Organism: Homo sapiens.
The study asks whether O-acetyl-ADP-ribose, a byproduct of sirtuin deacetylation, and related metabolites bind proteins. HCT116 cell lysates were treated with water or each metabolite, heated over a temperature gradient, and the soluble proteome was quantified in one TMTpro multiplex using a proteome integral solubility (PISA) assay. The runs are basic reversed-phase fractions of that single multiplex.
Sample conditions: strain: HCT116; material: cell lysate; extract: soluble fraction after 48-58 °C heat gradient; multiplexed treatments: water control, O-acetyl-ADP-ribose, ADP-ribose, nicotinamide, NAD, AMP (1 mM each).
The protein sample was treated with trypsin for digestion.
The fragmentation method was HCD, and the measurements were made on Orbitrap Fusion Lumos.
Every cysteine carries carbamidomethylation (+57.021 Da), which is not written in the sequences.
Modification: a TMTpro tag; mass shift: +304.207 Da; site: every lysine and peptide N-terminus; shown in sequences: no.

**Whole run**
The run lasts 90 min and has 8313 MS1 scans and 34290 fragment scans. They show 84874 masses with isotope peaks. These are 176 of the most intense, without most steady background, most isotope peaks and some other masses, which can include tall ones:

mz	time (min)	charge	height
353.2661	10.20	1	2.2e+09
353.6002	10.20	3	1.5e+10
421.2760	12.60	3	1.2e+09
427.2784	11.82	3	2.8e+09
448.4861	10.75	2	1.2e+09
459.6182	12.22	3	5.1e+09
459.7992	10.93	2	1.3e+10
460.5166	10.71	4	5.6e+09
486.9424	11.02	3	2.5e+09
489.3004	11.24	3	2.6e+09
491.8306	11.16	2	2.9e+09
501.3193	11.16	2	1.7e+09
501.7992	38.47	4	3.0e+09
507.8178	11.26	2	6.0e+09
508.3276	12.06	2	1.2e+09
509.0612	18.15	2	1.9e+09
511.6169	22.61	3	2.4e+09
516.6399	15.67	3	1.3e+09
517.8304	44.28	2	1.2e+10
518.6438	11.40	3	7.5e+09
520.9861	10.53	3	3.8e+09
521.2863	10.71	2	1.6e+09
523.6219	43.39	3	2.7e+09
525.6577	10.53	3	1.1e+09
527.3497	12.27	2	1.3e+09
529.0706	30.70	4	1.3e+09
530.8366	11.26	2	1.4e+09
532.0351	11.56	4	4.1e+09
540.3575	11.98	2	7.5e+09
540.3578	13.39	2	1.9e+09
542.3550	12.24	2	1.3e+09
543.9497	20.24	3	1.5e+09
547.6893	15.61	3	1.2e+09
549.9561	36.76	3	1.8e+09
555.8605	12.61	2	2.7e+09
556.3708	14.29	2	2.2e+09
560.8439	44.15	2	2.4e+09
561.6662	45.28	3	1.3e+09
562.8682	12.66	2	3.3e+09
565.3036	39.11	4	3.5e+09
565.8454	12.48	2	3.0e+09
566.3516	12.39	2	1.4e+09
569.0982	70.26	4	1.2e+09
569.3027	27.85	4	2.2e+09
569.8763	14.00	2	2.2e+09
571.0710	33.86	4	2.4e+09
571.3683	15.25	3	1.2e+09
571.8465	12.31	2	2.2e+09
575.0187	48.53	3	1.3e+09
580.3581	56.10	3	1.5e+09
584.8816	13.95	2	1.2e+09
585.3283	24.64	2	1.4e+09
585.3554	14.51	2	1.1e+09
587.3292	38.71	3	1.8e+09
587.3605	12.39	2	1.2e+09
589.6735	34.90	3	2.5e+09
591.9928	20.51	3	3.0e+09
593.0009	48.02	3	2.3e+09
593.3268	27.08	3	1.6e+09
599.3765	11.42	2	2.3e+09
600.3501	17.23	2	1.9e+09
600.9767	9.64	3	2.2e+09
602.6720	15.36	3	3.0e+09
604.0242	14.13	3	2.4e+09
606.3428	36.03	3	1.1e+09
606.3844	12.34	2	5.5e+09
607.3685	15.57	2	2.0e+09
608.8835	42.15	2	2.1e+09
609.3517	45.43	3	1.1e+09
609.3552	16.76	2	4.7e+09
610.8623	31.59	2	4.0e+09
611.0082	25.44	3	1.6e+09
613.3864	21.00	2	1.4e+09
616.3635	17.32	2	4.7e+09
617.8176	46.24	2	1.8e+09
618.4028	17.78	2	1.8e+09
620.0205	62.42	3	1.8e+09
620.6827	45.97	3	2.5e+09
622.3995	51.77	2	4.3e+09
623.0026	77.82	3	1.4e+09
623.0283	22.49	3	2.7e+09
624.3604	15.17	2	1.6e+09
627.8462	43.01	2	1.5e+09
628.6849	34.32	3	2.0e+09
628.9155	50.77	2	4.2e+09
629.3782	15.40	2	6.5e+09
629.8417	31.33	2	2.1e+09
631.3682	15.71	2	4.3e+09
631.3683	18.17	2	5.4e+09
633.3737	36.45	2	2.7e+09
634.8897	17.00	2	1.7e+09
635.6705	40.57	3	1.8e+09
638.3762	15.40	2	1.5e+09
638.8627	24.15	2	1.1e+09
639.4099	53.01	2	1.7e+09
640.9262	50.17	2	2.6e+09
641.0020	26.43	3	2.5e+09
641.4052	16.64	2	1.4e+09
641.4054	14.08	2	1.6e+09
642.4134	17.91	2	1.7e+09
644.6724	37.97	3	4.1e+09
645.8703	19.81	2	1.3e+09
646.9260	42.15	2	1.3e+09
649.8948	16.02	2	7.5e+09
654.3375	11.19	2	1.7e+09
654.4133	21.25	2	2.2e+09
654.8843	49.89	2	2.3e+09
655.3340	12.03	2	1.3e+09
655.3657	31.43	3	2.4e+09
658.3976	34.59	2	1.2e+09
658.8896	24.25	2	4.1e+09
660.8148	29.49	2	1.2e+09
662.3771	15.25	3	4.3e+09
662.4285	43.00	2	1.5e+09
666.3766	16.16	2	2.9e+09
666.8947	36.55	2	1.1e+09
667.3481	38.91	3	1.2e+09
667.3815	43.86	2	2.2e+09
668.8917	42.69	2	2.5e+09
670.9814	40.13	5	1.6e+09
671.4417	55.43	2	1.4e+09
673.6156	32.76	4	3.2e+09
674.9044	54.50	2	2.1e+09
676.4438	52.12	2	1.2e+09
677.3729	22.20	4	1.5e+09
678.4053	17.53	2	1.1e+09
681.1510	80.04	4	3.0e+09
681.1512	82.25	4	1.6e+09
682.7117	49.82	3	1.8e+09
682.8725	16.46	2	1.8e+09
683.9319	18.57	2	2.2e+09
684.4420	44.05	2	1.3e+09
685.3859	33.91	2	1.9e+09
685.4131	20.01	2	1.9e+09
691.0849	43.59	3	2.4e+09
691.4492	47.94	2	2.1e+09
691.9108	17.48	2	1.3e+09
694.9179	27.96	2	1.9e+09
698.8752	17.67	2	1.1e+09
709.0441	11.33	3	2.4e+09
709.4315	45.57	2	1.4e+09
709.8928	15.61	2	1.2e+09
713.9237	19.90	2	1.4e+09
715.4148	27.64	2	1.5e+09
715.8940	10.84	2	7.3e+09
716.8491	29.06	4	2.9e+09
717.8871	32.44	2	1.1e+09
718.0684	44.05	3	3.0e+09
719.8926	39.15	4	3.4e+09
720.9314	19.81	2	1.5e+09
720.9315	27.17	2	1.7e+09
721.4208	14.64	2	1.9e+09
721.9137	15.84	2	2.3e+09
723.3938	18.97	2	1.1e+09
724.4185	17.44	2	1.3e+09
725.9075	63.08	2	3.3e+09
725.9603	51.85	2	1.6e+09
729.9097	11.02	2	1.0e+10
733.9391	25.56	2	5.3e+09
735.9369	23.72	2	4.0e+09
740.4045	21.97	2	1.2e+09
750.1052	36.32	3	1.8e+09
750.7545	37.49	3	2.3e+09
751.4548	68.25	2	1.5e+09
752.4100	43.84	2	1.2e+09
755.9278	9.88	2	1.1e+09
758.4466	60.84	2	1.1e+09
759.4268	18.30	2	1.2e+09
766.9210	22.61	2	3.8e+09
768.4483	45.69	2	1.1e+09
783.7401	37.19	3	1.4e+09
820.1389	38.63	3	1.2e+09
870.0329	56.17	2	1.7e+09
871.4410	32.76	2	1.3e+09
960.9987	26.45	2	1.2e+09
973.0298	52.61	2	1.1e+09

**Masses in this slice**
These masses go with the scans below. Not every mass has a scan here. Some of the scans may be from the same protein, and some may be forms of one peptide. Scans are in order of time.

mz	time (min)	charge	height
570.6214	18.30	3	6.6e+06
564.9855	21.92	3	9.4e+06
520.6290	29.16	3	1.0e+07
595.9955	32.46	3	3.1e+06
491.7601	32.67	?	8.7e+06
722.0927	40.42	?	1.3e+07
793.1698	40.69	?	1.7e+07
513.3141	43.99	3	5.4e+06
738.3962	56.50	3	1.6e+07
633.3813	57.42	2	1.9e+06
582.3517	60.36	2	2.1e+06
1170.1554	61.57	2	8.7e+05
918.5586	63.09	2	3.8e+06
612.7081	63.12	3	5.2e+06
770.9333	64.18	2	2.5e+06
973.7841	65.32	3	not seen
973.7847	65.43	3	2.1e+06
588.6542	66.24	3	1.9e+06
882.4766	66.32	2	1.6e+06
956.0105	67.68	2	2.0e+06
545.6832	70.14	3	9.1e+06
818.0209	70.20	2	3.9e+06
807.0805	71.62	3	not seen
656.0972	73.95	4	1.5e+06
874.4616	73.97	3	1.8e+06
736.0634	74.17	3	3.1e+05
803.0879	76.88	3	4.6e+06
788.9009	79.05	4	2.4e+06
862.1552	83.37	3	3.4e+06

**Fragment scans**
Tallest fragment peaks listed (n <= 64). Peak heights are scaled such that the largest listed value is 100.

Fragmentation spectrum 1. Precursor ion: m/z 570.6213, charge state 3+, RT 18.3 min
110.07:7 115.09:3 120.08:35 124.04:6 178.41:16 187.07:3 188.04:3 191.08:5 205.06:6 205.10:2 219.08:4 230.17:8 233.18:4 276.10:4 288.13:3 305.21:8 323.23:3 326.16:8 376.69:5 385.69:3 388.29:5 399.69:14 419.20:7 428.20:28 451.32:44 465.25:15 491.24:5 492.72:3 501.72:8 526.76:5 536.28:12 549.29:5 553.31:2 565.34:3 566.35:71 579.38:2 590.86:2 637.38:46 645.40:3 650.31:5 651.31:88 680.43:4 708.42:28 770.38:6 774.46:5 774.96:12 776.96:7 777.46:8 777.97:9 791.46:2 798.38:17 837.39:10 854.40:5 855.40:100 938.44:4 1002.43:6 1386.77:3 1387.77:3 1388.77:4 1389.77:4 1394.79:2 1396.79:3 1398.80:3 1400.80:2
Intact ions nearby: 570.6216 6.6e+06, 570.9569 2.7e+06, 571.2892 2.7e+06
Interpretation: CADFGM(ox)AADK
Match probability: 99%
Runners-up: none found
Fragment ions: 855.40 b5 | 651.31 b3 | 566.35 y2 | 637.38 y3 | 451.32 y1 | 120.08 immonium F | 708.42 y4 | 798.38 b4 | 465.25 b1 | 536.28 b2 | 837.39 b5-H2O | 305.21 whole tag | 1002.43 b6 | 205.06 int GM(ox) | 770.38 a4 | 549.29 precursor-CH4SO+++ | 191.08 int M(ox)A-CO | 219.08 int M(ox)A | 276.10 int GM(ox)A | 938.44 b6-CH4SO | 187.07 int AD | 205.10 int FG | 791.46 y5-CH4SO

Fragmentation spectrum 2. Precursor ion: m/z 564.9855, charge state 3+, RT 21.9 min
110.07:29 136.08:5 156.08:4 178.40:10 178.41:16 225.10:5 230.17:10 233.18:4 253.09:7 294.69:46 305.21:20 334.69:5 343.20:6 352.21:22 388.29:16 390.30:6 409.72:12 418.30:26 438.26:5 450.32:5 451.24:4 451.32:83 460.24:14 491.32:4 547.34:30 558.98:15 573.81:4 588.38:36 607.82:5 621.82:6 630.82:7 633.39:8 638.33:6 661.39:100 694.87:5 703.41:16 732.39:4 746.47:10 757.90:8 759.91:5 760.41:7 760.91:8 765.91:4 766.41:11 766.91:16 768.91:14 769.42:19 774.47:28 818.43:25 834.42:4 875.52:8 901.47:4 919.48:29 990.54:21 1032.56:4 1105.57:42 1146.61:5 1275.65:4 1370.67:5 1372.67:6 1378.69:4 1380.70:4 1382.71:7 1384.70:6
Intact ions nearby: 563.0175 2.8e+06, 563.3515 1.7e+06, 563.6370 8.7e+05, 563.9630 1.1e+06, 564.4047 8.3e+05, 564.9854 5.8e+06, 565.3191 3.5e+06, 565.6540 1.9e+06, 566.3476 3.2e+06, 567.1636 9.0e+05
Interpretation: LENITDDHK
Match probability: 99%
Runners-up: none found
Fragment ions: 661.39 b3 | 451.32 y1 | 294.69 y2++ | 1105.57 b7 | 588.38 y2 | 547.34 b2 | 110.07 immonium H | 919.48 y5 | 774.47 b4 | 418.30 b1 | 818.43 y4 | 352.21 y3++ | 990.54 b6 | 305.21 whole tag | 703.41 y3 | 558.98 precursor-H2O+++ | 460.24 y5++ | 409.72 y4++ | 746.47 a4 | 875.52 b5 | 633.39 a3 | 253.09 int DH | 621.82 b8++ | 343.20 y3-H2O++ | 638.33 y8++ | 390.30 a1 | 225.10 int DH-CO | 1146.61 y7 | 901.47 y5-H2O | 573.81 y7++ | 451.24 y5-H2O++ | 1275.65 y8 | 1032.56 y6

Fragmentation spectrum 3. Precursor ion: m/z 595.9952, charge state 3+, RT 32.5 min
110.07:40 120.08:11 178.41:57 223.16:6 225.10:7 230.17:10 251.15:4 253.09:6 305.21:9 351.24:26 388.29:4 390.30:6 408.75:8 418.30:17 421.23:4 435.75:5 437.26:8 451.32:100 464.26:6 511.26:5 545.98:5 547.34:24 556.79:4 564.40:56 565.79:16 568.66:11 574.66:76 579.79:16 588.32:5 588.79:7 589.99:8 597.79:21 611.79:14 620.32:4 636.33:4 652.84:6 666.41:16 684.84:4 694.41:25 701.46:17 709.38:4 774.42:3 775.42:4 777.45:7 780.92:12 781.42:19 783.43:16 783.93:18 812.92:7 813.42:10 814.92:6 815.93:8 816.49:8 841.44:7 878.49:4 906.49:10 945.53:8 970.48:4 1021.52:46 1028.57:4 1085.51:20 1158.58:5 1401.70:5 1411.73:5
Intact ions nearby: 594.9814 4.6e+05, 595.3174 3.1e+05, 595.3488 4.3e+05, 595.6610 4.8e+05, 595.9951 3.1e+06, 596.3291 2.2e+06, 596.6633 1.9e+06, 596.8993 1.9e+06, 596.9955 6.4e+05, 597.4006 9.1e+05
Interpretation: IEFM(ox)EDHIK
Match probability: 99%
Runners-up: none found
Fragment ions: 451.32 y1 | 574.66 precursor-CH4SO+++ | 564.40 y2 | 1021.52 b6-CH4SO | 110.07 immonium H | 351.24 y3++ | 694.41 b3 | 547.34 b2 | 1085.51 b6 | 701.46 y3 | 418.30 b1 | 666.41 a3 | 611.79 b7++ | 120.08 immonium F | 906.49 b5-CH4SO | 305.21 whole tag | 589.99 precursor-H2O+++ | 408.75 y4++ | 945.53 y5 | 816.49 y4 | 225.10 int DH-CO | 777.45 b4-CH4SO | 841.44 b4 | 390.30 a1 | 253.09 int DH | 223.16 int HI-CO | 464.26 y5-H2O++ | 652.84 y8-CH4SO++ | 1158.58 b7-CH4SO | 588.32 y7-CH4SO++ | 251.15 int HI | 1028.57 y6-CH4SO | 970.48 b5 | 620.32 y7++ | 684.84 y8++

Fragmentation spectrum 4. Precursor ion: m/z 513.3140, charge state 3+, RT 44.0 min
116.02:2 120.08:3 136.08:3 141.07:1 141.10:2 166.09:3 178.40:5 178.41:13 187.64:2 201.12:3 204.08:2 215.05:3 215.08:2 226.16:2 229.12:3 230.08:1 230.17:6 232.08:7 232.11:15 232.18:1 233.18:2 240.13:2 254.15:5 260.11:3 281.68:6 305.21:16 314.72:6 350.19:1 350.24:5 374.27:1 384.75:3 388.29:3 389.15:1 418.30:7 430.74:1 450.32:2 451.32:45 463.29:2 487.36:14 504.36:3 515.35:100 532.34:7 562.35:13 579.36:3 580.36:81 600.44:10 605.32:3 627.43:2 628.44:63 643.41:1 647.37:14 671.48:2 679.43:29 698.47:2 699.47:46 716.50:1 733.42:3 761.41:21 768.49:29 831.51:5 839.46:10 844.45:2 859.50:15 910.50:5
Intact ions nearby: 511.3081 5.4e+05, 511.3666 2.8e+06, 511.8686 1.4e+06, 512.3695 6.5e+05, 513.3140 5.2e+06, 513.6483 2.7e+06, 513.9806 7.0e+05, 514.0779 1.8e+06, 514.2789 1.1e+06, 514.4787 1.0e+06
Interpretation: PLIACVEK
Match probability: 99%
Runners-up: none found
Fragment ions: 515.35 b2 | 580.36 y2 | 628.44 b3 | 699.47 b4 | 451.32 y1 | 679.43 y3 | 305.21 whole tag | 232.11 int CV-CO | 859.50 b5 | 487.36 a2 | 562.35 y2-H2O | 600.44 a3 | 839.46 y4 | 232.08 int AC | 281.68 y2-H2O++ | 910.50 y5 | 831.51 a5 | 260.11 int CV | 229.12 int VE | 201.12 int VE-CO | 204.08 int AC-CO | 226.16 y1++ | 671.48 a4 | 374.27 a1 | 389.15 int CVE

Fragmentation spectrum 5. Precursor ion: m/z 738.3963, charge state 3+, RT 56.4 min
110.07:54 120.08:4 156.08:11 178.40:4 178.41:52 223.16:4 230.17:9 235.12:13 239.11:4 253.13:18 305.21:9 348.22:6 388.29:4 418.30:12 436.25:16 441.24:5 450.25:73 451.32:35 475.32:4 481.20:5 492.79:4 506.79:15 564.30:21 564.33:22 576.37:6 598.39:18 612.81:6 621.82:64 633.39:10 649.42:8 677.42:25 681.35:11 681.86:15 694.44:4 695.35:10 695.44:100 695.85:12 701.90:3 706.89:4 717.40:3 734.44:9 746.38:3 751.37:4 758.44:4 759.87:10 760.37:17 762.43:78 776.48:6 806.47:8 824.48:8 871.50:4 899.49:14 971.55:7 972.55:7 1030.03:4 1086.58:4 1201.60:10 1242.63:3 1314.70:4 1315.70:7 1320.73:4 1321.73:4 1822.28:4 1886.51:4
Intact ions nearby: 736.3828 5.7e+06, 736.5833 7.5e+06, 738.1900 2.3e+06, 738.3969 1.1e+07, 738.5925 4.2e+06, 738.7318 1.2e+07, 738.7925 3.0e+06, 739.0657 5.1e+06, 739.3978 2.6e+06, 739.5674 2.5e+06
Interpretation: IGTGEHIDDFEPFK
Match probability: 99%
Runners-up: none found
Fragment ions: 695.44 y3 | 762.43 b5 | 450.25 b6++ | 621.82 b9++ | 110.07 immonium H | 451.32 y1 | 564.30 b8++ | 598.39 y2 | 760.37 b11++ M+1 | 506.79 b7++ | 899.49 b6 | 695.85 b10++ M+1 | 418.30 b1 | 695.35 b10++ | 1201.60 y7 | 759.87 b11++ | 633.39 b4 | 305.21 whole tag | 734.44 a5 | 824.48 y4 | 806.47 y4-H2O | 972.55 y5 M+1 | 971.55 y5 | 576.37 b3 | 348.22 y3++ | 612.81 b9-H2O++ | 481.20 int HIDD | 441.24 b6-H2O++ | 120.08 immonium F | 1086.58 y6 | 871.50 a6 | 475.32 b2 | 1242.63 b9

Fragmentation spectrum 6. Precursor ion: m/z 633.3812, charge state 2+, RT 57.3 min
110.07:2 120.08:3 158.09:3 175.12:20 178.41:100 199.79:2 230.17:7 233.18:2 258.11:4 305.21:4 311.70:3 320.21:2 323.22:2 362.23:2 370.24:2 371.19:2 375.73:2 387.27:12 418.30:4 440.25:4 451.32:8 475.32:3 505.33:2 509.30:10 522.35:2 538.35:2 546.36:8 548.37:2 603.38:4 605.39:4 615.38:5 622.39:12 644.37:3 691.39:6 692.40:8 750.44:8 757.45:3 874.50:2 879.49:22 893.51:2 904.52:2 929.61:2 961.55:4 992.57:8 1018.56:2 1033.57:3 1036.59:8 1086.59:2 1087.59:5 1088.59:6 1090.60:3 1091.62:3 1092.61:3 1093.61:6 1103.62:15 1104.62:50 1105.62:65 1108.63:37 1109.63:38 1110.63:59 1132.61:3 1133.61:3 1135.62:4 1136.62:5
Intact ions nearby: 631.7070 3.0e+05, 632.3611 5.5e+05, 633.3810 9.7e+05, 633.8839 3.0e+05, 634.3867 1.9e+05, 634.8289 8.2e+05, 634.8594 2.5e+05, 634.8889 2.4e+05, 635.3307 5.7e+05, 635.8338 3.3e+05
Interpretation: GFIQELVR
Match probability: 99%
Runners-up: none found
Fragment ions: 879.49 b5 | 175.12 y1 | 387.27 y3 | 622.39 b3 | 509.30 b2 | 992.57 b6 | 750.44 b4 | 305.21 whole tag | 644.37 y5 | 757.45 y6 | 120.08 immonium F | 158.09 y1-NH3 | 370.24 y3-NH3 | 362.23 b1 | 904.52 y7

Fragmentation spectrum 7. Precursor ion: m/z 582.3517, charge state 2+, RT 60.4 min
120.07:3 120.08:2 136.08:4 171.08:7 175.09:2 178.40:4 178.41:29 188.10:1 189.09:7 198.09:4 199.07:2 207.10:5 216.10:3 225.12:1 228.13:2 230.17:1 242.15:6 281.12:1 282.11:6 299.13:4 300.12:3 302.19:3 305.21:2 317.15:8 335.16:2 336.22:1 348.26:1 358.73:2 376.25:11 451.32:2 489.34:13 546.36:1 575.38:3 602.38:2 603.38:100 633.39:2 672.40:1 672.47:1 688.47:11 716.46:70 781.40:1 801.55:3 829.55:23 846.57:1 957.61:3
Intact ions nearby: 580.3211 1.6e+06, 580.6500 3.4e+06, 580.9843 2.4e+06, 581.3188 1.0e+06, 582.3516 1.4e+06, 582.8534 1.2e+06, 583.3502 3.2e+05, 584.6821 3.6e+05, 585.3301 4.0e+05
Interpretation: ALNILQST
Match probability: 99%
Runners-up: none found
Fragment ions: 603.38 b3 | 716.46 b4 | 829.55 b5 | 489.34 b2 | 376.25 b1 | 688.47 a4 | 317.15 y3-H2O | 189.09 y2-H2O | 242.15 int LQ | 207.10 y2 | 198.09 int QS-H2O | 120.07 y1 | 957.61 b6 | 575.38 a3 | 216.10 int QS | 801.55 a5 | 335.16 y3 | 228.13 int LN | 305.21 whole tag | 348.26 a1 | 188.10 int QS-CO

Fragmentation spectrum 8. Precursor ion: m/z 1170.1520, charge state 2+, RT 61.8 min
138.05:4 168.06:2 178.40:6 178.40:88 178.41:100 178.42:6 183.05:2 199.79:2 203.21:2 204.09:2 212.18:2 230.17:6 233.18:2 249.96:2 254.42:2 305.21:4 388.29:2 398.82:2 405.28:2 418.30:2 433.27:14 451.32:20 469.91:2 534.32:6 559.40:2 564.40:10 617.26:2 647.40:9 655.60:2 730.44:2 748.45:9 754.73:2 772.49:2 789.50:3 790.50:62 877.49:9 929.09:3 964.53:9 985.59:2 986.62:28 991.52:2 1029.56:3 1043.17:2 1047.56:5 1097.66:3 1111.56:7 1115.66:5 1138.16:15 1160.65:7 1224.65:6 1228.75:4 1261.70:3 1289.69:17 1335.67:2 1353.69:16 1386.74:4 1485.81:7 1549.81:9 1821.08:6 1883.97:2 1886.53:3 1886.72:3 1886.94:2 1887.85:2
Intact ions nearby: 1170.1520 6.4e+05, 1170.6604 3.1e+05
Interpretation: QTLTESM(ox)LEPVPELK
Match probability: 99%
Runners-up: none found
Fragment ions: 790.50 y4 | 986.62 y6 | 451.32 y1 | 1289.69 b9-CH4SO | 1353.69 b9 | 1138.16 precursor-CH4SO++ | 433.27 b1 | 564.40 y2 | 964.53 b6 | 647.40 b3 | 877.49 b5 | 748.45 b4 | 1549.81 b11 | 1160.65 b8-CH4SO | 1111.56 b7 | 1485.81 b11-CH4SO | 1224.65 b8 | 534.32 b2 | 1115.66 y7 | 1047.56 b7-CH4SO | 305.21 whole tag | 1386.74 b10-CH4SO | 1228.75 y8 | 1097.66 y7-H2O | 405.28 a1 | 1335.67 b9-H2O | 772.49 y4-H2O | 730.44 b4-H2O

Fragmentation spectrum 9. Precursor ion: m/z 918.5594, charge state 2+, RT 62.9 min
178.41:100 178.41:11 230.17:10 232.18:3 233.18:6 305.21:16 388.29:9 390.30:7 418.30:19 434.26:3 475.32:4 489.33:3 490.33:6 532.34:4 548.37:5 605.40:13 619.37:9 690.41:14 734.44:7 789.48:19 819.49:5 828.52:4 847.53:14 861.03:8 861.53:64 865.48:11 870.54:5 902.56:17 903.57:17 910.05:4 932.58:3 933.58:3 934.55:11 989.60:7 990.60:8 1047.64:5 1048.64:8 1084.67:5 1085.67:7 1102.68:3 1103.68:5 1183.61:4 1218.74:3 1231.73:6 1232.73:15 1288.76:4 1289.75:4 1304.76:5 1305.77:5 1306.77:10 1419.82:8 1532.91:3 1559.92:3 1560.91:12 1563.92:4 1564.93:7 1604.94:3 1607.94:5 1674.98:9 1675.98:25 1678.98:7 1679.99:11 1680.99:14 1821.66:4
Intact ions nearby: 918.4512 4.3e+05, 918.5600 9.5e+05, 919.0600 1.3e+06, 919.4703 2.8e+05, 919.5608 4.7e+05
Interpretation: LGGSAVISLEGKP
Match probability: 99%
Runners-up: none found
Fragment ions: 789.48 b6 | 418.30 b1 | 903.57 b7 M+1 | 902.56 b7 | 305.21 whole tag | 847.53 y5 | 690.41 b5 | 605.40 y3 | 934.55 y6 | 619.37 b4 | 861.03 b12++ | 990.60 b8 M+1 | 989.60 b8 | 390.30 a1 | 734.44 y4 | 1085.67 b9-H2O M+1 | 1231.73 b10 | 1084.67 b9-H2O | 1047.64 y7 | 548.37 y2 | 532.34 b3 | 475.32 b2 | 910.05 precursor-NH3++ | 1288.76 b11 | 1102.68 b9

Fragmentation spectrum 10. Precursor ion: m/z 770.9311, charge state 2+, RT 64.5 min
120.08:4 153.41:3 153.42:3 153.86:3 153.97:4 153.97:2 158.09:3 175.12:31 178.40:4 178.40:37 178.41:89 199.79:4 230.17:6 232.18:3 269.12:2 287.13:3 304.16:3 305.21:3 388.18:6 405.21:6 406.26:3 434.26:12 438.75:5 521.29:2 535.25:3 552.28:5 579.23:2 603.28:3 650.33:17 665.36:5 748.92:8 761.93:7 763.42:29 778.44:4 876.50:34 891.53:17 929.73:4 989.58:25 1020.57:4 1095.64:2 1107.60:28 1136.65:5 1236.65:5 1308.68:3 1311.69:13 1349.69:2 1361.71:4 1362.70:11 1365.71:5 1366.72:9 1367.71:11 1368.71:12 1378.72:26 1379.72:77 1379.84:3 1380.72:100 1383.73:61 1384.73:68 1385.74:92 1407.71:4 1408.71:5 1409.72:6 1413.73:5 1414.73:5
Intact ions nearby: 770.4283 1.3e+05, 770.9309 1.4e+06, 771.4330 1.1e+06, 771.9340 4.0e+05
Interpretation: ESELLLFTER
Match probability: 99%
Runners-up: none found
Fragment ions: 876.50 b5 | 175.12 y1 | 763.42 b4 | 1107.60 y9 | 989.58 b6 | 891.53 y7 | 650.33 b3 | 434.26 b1 | 761.93 precursor-H2O++ | 388.18 y3-NH3 | 405.21 y3 | 665.36 y5 | 1136.65 b7 | 552.28 y4 | 1020.57 y8 | 120.08 immonium F | 778.44 y6 | 158.09 y1-NH3 | 535.25 y4-NH3 | 304.16 y2 | 287.13 y2-NH3 | 406.26 a1 | 305.21 whole tag | 521.29 b2

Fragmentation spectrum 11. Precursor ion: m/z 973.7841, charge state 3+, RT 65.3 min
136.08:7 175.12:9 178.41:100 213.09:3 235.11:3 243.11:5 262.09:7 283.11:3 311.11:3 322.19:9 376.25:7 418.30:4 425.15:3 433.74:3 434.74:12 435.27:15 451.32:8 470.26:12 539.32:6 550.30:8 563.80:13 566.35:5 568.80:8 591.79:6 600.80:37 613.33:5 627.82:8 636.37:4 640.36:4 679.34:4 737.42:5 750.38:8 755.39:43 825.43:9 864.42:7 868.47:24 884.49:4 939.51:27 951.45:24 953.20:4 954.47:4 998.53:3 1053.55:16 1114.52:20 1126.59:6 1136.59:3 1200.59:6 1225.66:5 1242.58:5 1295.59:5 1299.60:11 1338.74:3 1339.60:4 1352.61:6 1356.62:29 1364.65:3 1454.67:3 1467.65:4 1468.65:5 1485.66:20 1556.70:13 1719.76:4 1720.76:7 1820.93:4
Interpretation: AYTDLANM(ox)YAEGGQYSNAEDIFR
Match probability: 99%
Runners-up: none found
Fragment ions: 755.39 b4 | 1356.62 y12 | 939.51 b6 | 951.45 y8 | 868.47 b5 | 1114.52 y9 | 1485.66 y13 | 1053.55 b7 | 435.27 y3 | 1556.70 y14 | 1299.60 y11 | 175.12 y1 | 322.19 y2 | 550.30 y4 | 750.38 y6 | 136.08 immonium Y | 1720.76 y15 M+1 | 376.25 b1 | 864.42 y7 | 262.09 int NM(ox) | 539.32 b2 | 1200.59 b8 | 1468.65 y13-NH3 | 243.11 int GGQ | 1242.58 y10 | 1719.76 y15 | 1339.60 y12-NH3 | 1467.65 y13-H2O | 679.34 y5 | 640.36 b3 | 425.15 int NM(ox)Y | 283.11 int M(ox)Y-CO | 311.11 int M(ox)Y | 1136.59 b8-CH4SO | 235.11 int YA

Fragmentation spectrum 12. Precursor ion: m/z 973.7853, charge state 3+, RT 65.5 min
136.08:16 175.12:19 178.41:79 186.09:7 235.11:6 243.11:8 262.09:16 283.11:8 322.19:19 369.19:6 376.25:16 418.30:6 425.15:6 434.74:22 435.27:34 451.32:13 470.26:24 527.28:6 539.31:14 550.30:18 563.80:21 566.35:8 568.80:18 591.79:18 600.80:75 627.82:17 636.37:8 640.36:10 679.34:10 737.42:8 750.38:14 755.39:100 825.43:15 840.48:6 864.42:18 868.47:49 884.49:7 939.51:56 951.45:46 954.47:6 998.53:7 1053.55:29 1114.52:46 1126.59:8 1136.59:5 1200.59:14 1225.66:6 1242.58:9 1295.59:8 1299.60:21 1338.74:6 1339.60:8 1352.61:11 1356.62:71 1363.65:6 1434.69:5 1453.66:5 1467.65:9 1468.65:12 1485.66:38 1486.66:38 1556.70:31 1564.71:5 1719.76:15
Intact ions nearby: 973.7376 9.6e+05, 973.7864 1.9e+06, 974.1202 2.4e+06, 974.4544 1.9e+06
Same precursor as scan 11 and at about the same time. Shared peaks include that scan's y8, y9, y10, y11, y12, y13, y14 and y15.
Interpretation: AYTDLANM(ox)YAEGGQYSNAEDIFR
Match probability: 99%
Runners-up: none found
Fragment ions: 755.39 b4 | 1356.62 y12 | 939.51 b6 | 868.47 b5 | 1114.52 y9 | 951.45 y8 | 1486.66 y13 M+1 | 1485.66 y13 | 435.27 y3 | 1556.70 y14 | 1053.55 b7 | 1299.60 y11 | 322.19 y2 | 175.12 y1 | 550.30 y4 | 864.42 y7 | 136.08 immonium Y | 376.25 b1 | 262.09 int NM(ox) | 1719.76 y15 | 750.38 y6 | 1200.59 b8 | 539.31 b2 | 1468.65 y13-H2O M+1 | 640.36 b3 | 679.34 y5 | 1242.58 y10 | 1467.65 y13-H2O | 1339.60 y12-NH3 | 243.11 int GGQ | 186.09 int AN | 425.15 int NM(ox)Y | 235.11 int YA | 1363.65 b9 | 840.48 a5 | 1434.69 b10 | 1136.59 b8-CH4SO

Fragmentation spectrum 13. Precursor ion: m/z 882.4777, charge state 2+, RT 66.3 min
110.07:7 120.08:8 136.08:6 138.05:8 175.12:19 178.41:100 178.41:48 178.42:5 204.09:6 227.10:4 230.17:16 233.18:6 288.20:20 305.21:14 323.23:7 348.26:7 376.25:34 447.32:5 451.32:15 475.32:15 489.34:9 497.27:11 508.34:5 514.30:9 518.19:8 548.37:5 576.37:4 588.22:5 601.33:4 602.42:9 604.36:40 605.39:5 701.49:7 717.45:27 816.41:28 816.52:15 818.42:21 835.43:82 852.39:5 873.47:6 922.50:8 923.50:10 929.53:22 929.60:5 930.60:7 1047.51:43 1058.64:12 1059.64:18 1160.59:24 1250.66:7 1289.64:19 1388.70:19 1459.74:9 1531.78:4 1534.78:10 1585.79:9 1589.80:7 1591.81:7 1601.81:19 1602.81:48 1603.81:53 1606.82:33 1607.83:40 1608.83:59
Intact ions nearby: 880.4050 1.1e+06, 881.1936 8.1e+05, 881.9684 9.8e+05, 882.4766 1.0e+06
Interpretation: AVELPDSFSPELR
Match probability: 99%
Runners-up: none found
Fragment ions: 835.43 y7 | 1047.51 y9 | 604.36 b3 | 376.25 b1 | 717.45 b4 | 1160.59 y10 | 929.53 b6 | 288.20 y2 | 175.12 y1 | 1289.64 y11 | 1388.70 y12 | 475.32 b2 | 305.21 whole tag | 497.27 y4-NH3 | 514.30 y4 | 120.08 immonium F | 348.26 a1 | 1250.66 b9 | 873.47 precursor-H2O++ | 447.32 a2 | 576.37 a3 | 601.33 y5

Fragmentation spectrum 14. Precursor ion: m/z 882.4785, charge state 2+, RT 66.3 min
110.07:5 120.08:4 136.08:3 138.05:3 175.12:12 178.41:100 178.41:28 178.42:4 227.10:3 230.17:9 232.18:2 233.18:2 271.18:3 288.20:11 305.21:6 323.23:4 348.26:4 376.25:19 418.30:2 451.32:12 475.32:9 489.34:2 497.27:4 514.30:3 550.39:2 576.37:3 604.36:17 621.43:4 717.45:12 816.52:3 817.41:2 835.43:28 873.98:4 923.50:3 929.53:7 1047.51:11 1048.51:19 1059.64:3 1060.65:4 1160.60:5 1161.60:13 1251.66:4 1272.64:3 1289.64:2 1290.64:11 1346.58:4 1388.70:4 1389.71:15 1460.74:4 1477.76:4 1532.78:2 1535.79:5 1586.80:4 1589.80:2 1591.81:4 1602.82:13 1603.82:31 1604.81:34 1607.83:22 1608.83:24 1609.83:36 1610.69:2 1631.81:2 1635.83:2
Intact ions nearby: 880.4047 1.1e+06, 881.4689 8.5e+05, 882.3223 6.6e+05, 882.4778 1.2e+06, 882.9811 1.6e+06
Same precursor as scan 13 and at about the same time. Shared peaks include that scan's y1, y2, y4, y7, y9, y10, y11 and y12.
Interpretation: AVELPDSFSPELR
Match probability: 99%
Runners-up: none found
Fragment ions: 835.43 y7 | 376.25 b1 | 604.36 b3 | 175.12 y1 | 717.45 b4 | 288.20 y2 | 1047.51 y9 | 475.32 b2 | 929.53 b6 | 305.21 whole tag | 1160.60 y10 | 348.26 a1 | 120.08 immonium F | 497.27 y4-NH3 | 1388.70 y12 | 514.30 y4 | 271.18 y2-NH3 | 576.37 a3 | 1289.64 y11

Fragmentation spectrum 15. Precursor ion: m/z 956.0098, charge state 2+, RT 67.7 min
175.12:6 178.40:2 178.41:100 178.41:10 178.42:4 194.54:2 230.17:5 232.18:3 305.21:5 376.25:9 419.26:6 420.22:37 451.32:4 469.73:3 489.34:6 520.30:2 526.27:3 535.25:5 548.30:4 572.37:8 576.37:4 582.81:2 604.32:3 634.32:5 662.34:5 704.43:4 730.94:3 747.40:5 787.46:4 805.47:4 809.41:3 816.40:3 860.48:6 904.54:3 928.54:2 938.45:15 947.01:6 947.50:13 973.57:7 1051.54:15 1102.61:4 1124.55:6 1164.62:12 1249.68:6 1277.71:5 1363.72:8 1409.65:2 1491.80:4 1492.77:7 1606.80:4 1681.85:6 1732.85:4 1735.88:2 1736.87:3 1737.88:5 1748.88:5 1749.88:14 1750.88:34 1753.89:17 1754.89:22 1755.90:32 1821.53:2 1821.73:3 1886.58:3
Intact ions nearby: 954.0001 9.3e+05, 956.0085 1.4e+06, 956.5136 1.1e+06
Interpretation: NENFEIIIVDTSGR
Match probability: 99%
Runners-up: none found
Fragment ions: 420.22 y4 | 938.45 b5 | 1051.54 b6 | 947.50 precursor-NH3++ | 1164.62 b7 | 1363.72 y12 | 1492.77 y13 | 973.57 y9 | 419.26 b1 | 175.12 y1 | 860.48 y8 | 947.01 precursor-H2O++ | 1249.68 y11 | 747.40 y7 | 662.34 b3 | 535.25 y5 | 634.32 y6 | 1277.71 b8 | 305.21 whole tag | 1102.61 y10 | 548.30 b2 | 1491.80 b10 | 809.41 b4 | 520.30 a2

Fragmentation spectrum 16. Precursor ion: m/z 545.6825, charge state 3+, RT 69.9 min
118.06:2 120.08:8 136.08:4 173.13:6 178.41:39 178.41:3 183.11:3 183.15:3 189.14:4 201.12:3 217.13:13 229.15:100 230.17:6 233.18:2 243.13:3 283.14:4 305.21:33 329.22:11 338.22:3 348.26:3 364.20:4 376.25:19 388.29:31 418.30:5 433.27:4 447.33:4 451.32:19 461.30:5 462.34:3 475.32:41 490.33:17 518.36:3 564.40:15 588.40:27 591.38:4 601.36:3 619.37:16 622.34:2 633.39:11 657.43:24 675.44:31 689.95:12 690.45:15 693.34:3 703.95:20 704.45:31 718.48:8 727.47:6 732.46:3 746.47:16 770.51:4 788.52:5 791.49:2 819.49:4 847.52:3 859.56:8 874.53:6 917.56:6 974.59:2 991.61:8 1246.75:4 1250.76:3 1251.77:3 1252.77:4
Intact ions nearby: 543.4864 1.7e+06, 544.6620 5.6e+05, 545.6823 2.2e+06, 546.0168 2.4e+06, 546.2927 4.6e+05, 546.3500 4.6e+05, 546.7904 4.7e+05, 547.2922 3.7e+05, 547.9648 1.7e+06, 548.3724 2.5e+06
Interpretation: AVISLEGKPL
Match probability: 99%
Runners-up: none found
Fragment ions: 229.15 y2 | 475.32 b2 | 305.21 whole tag | 704.45 b8++ M+1 | 675.44 b4 | 588.40 b3 | 657.43 b4-H2O | 703.95 b8++ | 376.25 b1 | 490.33 int GK | 619.37 int EGK | 718.48 y4 | 173.13 int IS-CO | 917.56 b6 | 788.52 b5 | 770.51 b5-H2O | 447.33 a2 | 601.36 int EGK-H2O | 847.52 y5 | 201.12 int IS | 462.34 int GK-CO | 183.11 int IS-H2O | 243.13 int LE | 732.46 int LEGK | 348.26 a1 | 974.59 b7

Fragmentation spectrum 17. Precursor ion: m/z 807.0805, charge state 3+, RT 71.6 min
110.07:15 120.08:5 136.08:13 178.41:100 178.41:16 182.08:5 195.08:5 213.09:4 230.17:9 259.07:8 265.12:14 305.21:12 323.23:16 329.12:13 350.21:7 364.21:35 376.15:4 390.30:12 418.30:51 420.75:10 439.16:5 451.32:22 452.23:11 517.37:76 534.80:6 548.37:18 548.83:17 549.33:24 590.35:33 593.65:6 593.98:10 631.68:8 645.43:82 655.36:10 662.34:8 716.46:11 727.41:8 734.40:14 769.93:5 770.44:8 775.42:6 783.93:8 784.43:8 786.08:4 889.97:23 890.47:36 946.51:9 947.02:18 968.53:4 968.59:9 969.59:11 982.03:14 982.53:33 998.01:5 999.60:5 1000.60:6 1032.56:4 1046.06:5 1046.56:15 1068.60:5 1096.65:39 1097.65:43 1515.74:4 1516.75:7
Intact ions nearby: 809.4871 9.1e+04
Interpretation: GLDHLLDENRVPDLAQM(ox)Y
Match probability: 98%
Runners-up: none found
Fragment ions: 890.47 b13++ M+1 | 364.21 b4++ | 590.35 b3 | 889.97 b13++ | 947.02 b14++ M+1 | 110.07 immonium H | 265.12 y2-CH4SO | 734.40 b10++ | 982.03 b15++ | 329.12 y2 | 136.08 immonium Y | 305.21 whole tag | 420.75 b5++ | 946.51 b14++ | 784.43 b11++ M+1 | 727.41 b4 | 783.93 b11++ | 1516.75 y13-CH4SO M+1 | 775.42 b11-NH3++ | 534.80 b7++ | 1046.06 b16++ | 439.16 y3-H2O | 182.08 y1 | 1068.60 b7 | 1515.74 y13-CH4SO

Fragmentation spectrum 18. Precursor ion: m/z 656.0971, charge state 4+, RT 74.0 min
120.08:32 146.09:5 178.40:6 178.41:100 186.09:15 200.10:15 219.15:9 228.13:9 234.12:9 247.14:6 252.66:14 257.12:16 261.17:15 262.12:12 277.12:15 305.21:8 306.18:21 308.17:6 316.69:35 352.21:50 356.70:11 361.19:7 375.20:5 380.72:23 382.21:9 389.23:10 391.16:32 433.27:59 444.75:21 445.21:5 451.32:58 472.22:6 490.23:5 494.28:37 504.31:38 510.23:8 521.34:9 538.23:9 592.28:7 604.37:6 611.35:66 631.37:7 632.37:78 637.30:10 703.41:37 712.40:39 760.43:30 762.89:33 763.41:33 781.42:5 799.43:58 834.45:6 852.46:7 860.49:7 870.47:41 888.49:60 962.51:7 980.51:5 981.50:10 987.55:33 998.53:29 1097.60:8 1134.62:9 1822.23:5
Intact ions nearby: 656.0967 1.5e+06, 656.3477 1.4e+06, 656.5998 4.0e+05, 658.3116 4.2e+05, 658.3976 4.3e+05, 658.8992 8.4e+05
Interpretation: QAQAGQVFENFVQASTCK
Match probability: 99%
Runners-up: none found
Fragment ions: 632.37 b3 | 611.35 y2 | 888.49 b6 | 433.27 b1 | 451.32 y1 | 799.43 y4 | 870.47 y5 | 712.40 y3 | 504.31 b2 | 703.41 b4 | 987.55 b7 | 391.16 int FEN | 120.08 immonium F | 760.43 b5 | 998.53 y6 | 306.18 y2++ | 257.12 int QAG | 200.10 int AQ | 186.09 int GQ | 277.12 int FE | 262.12 int NF | 356.70 y3++ | 981.50 y6-NH3 | 538.23 int FENF | 219.15 int VF-CO | 1134.62 b8 | 228.13 int QV | 234.12 int NF-CO | 305.21 whole tag | 1097.60 y7 | 860.49 a6 | 361.19 int NFV | 852.46 y5-H2O | 247.14 int VF | 604.37 a3 | 490.23 int VFEN | 980.51 y6-H2O | 781.42 y4-H2O | 375.20 int QVF

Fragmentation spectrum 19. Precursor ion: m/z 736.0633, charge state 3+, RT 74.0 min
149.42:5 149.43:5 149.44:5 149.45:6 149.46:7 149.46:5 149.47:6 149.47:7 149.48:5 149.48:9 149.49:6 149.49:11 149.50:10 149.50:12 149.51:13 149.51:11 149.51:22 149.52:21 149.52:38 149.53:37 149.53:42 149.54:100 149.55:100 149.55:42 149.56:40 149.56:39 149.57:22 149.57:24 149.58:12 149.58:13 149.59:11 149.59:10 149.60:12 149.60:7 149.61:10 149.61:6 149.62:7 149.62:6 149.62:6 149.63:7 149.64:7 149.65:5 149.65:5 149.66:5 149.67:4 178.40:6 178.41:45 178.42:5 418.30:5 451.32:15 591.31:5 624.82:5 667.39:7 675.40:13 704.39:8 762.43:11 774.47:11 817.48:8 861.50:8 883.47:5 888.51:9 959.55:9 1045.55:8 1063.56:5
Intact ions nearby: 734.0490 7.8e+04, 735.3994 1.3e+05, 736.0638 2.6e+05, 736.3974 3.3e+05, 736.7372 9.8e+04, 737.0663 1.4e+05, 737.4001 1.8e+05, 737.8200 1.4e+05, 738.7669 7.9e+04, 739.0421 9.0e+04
Interpretation: ETLNVDSIFSESEK
Match probability: 90%
Runners-up: none found
Fragment ions: 451.32 y1 | 762.43 b4 | 861.50 b5 | 1045.55 b7-H2O | 667.39 y3 | 1063.56 b7 | 883.47 y5

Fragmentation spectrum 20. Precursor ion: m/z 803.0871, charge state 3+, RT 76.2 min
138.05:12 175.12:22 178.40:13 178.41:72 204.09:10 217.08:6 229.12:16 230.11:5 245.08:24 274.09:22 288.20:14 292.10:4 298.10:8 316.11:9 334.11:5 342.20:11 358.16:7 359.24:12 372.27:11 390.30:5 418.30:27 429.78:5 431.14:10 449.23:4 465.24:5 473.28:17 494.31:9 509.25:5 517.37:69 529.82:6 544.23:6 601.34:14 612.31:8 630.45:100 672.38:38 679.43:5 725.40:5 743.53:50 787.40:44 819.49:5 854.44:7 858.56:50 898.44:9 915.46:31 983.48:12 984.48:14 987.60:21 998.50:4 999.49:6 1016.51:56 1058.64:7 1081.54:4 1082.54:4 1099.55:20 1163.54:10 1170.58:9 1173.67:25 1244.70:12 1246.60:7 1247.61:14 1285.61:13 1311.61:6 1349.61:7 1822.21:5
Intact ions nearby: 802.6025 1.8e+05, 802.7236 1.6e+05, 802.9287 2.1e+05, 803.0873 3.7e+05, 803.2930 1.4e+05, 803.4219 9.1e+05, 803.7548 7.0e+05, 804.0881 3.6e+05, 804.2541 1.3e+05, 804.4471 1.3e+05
Interpretation: LVILDEADAM(ox)TQDAQNALR
Match probability: 99%
Runners-up: none found
Fragment ions: 630.45 b3 | 517.37 b2 | 1016.51 y9 | 858.56 b5 | 743.53 b4 | 787.40 y7 | 672.38 y6 | 915.46 y8 | 418.30 b1 | 1173.67 b8 | 245.08 int DE | 175.12 y1 | 987.60 b6 | 1099.55 y10-CH4SO | 473.28 y4 | 229.12 int LD | 601.34 y5 | 288.20 y2 | 1285.61 y12-CH4SO | 1244.70 b9 | 359.24 y3 | 342.20 int ILD | 1163.54 y10 | 431.14 int DEAD | 1170.58 y11-CH4SO | 316.11 int DEA | 898.44 y8-NH3 | 298.10 int DEA-H2O | 1058.64 b7 | 358.16 int LDE | 1349.61 y12 | 999.49 y9-NH3 | 217.08 int DE-CO | 390.30 a1 | 334.11 int DAM(ox) | 230.11 int TQ | 998.50 y9-H2O | 449.23 y8-H2O++

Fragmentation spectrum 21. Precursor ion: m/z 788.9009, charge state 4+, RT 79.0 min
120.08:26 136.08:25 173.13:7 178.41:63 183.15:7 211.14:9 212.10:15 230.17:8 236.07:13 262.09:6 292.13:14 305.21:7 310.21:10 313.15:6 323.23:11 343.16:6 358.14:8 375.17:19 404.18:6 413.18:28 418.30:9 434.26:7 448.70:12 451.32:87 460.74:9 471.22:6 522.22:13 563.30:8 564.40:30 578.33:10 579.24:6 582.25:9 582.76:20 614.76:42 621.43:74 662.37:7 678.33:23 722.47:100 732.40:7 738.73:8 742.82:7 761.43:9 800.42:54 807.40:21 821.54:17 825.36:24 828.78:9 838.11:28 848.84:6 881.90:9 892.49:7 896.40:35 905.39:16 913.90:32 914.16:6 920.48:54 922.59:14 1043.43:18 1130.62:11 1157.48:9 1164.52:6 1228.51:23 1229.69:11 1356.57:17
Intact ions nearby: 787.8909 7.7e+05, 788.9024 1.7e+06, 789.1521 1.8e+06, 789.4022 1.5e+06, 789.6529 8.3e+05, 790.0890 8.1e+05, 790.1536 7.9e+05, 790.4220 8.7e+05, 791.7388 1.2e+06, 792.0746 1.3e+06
Interpretation: EEDM(ox)AM(ox)NAQQDNILYQTVTGLK
Match probability: 99%
Runners-up: none found
Fragment ions: 722.47 y4 | 451.32 y1 | 621.43 y3 | 896.40 b5 | 564.40 y2 | 136.08 immonium Y | 825.36 b4 | 678.33 b3 | 1228.51 b8 | 1043.43 b6 | 821.54 y5 | 1356.57 b9 | 292.13 int YQ | 922.59 y6 | 1157.48 b7 | 563.30 b2 | 358.14 int QDN | 434.26 b1 | 305.21 whole tag | 262.09 int M(ox)N | 1164.52 b8-CH4SO | 471.22 int QDNI | 343.16 int DNI

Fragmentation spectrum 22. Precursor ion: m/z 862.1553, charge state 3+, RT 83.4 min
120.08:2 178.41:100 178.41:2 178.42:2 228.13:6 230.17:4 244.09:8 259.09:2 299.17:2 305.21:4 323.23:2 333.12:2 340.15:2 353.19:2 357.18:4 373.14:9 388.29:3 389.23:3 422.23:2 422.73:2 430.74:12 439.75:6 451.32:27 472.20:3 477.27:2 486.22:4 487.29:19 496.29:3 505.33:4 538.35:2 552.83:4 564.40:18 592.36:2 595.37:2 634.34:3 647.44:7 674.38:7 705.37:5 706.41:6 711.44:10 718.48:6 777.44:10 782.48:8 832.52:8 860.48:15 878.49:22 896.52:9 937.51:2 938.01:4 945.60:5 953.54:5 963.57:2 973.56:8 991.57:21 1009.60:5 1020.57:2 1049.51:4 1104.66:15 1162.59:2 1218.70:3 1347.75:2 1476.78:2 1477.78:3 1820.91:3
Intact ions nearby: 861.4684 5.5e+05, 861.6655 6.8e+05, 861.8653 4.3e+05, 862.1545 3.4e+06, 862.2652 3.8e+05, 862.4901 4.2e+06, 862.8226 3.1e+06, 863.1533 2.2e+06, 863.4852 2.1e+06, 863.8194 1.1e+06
Interpretation: SLSNATIINEEVLNAM(ox)LK
Match probability: 99%
Runners-up: none found
Fragment ions: 451.32 y1 | 878.49 b6 | 991.57 b7 | 564.40 y2 | 1104.66 b8 | 860.48 b6-H2O | 777.44 b5 | 711.44 y3 | 896.52 y5 | 373.14 int NEE | 782.48 y4 | 832.52 y5-CH4SO | 973.56 b7-H2O | 647.44 y3-CH4SO | 718.48 y4-CH4SO | 706.41 b4 | 1009.60 y6 | 945.60 y6-CH4SO | 357.18 int INE | 505.33 b2 | 305.21 whole tag | 486.22 int INEE | 1218.70 b9 | 1477.78 b11 M+1 | 472.20 int NEEV | 592.36 b3 | 963.57 a7 | 1347.75 b10 | 1476.78 b11 | 333.12 int NAM(ox) | 299.17 int LNA

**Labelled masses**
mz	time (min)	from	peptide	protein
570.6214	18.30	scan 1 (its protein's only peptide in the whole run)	CADFGM(ox)AADK	PCCB (rests on one peptide)
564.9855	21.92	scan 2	LENITDDHK	IFIT5
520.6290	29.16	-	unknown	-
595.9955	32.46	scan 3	IEFM(ox)EDHIK	CCDC186
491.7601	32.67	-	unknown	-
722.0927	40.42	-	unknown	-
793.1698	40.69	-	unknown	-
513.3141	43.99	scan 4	PLIACVEK	CUL4A
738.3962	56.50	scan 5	IGTGEHIDDFEPFK	SRP54
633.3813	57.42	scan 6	GFIQELVR	UBE4B
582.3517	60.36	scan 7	ALNILQST	RFC5
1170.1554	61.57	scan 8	QTLTESM(ox)LEPVPELK	UBE4B
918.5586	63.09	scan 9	LGGSAVISLEGKP	CFL1
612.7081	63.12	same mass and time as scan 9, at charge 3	LGGSAVISLEGKP	CFL1
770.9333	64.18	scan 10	ESELLLFTER	CCDC186
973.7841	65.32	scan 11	AYTDLANM(ox)YAEGGQYSNAEDIFR	IFIT5
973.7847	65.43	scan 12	AYTDLANM(ox)YAEGGQYSNAEDIFR	IFIT5
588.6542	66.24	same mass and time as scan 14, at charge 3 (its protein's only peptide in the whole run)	AVELPDSFSPELR	GRK2 (rests on one peptide)
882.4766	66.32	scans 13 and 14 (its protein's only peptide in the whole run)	AVELPDSFSPELR	GRK2 (rests on one peptide)
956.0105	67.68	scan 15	NENFEIIIVDTSGR	SRP54
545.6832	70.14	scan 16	AVISLEGKPL	CFL1
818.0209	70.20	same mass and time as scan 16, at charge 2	AVISLEGKPL	CFL1
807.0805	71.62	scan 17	GLDHLLDENRVPDLAQM(ox)Y	CUL4A
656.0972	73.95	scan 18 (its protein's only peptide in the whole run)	QAQAGQVFENFVQASTCK	MICAL2 (rests on one peptide)
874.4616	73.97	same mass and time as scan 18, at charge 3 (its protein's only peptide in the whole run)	QAQAGQVFENFVQASTCK	MICAL2 (rests on one peptide)
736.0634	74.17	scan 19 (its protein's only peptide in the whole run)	ETLNVDSIFSESEK	USP53 (rests on one peptide)
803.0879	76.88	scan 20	LVILDEADAM(ox)TQDAQNALR	RFC5
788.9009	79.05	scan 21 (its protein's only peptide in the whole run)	EEDM(ox)AM(ox)NAQQDNILYQTVTGLK	RIOK1 (rests on one peptide)
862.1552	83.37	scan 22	SLSNATIINEEVLNAM(ox)LK	SRP54

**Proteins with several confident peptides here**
- Scans 2, 11 and 12: 2 peptides of Interferon-induced protein with tetratricopeptide repeats 5 (IFIT5, Q13325). These scans cover residues 340-362 and 367-375 of its 482 residues.
- Scans 3 and 10: 2 peptides of Coiled-coil domain-containing protein 186 (CCDC186, Q7Z3E2). These scans cover residues 585-594 and 779-787 of its 898 residues.
- Scans 4 and 17: 2 peptides of Cullin-4A (CUL4A, Q13619). These scans cover residues 285-292 and 306-323 of its 759 residues.
- Scans 5, 15 and 22: 3 peptides of Signal recognition particle subunit SRP54 (SRP54, P61011). These scans cover residues 16-33, 181-194 and 273-286 of its 504 residues.
- Scans 6 and 8: 2 peptides of Ubiquitin conjugation factor E4 B (UBE4B, O95155). These scans cover residues 500-507 and 1273-1287 of its 1302 residues.
- Scans 7 and 20: 2 peptides of Replication factor C subunit 5 (RFC5, P40937). These scans cover residues 121-139 and 216-223 of its 340 residues.
- Scans 9 and 16: 2 peptides of Cofilin-1 (CFL1, P23528). These scans cover residues 153-166 of its 166 residues.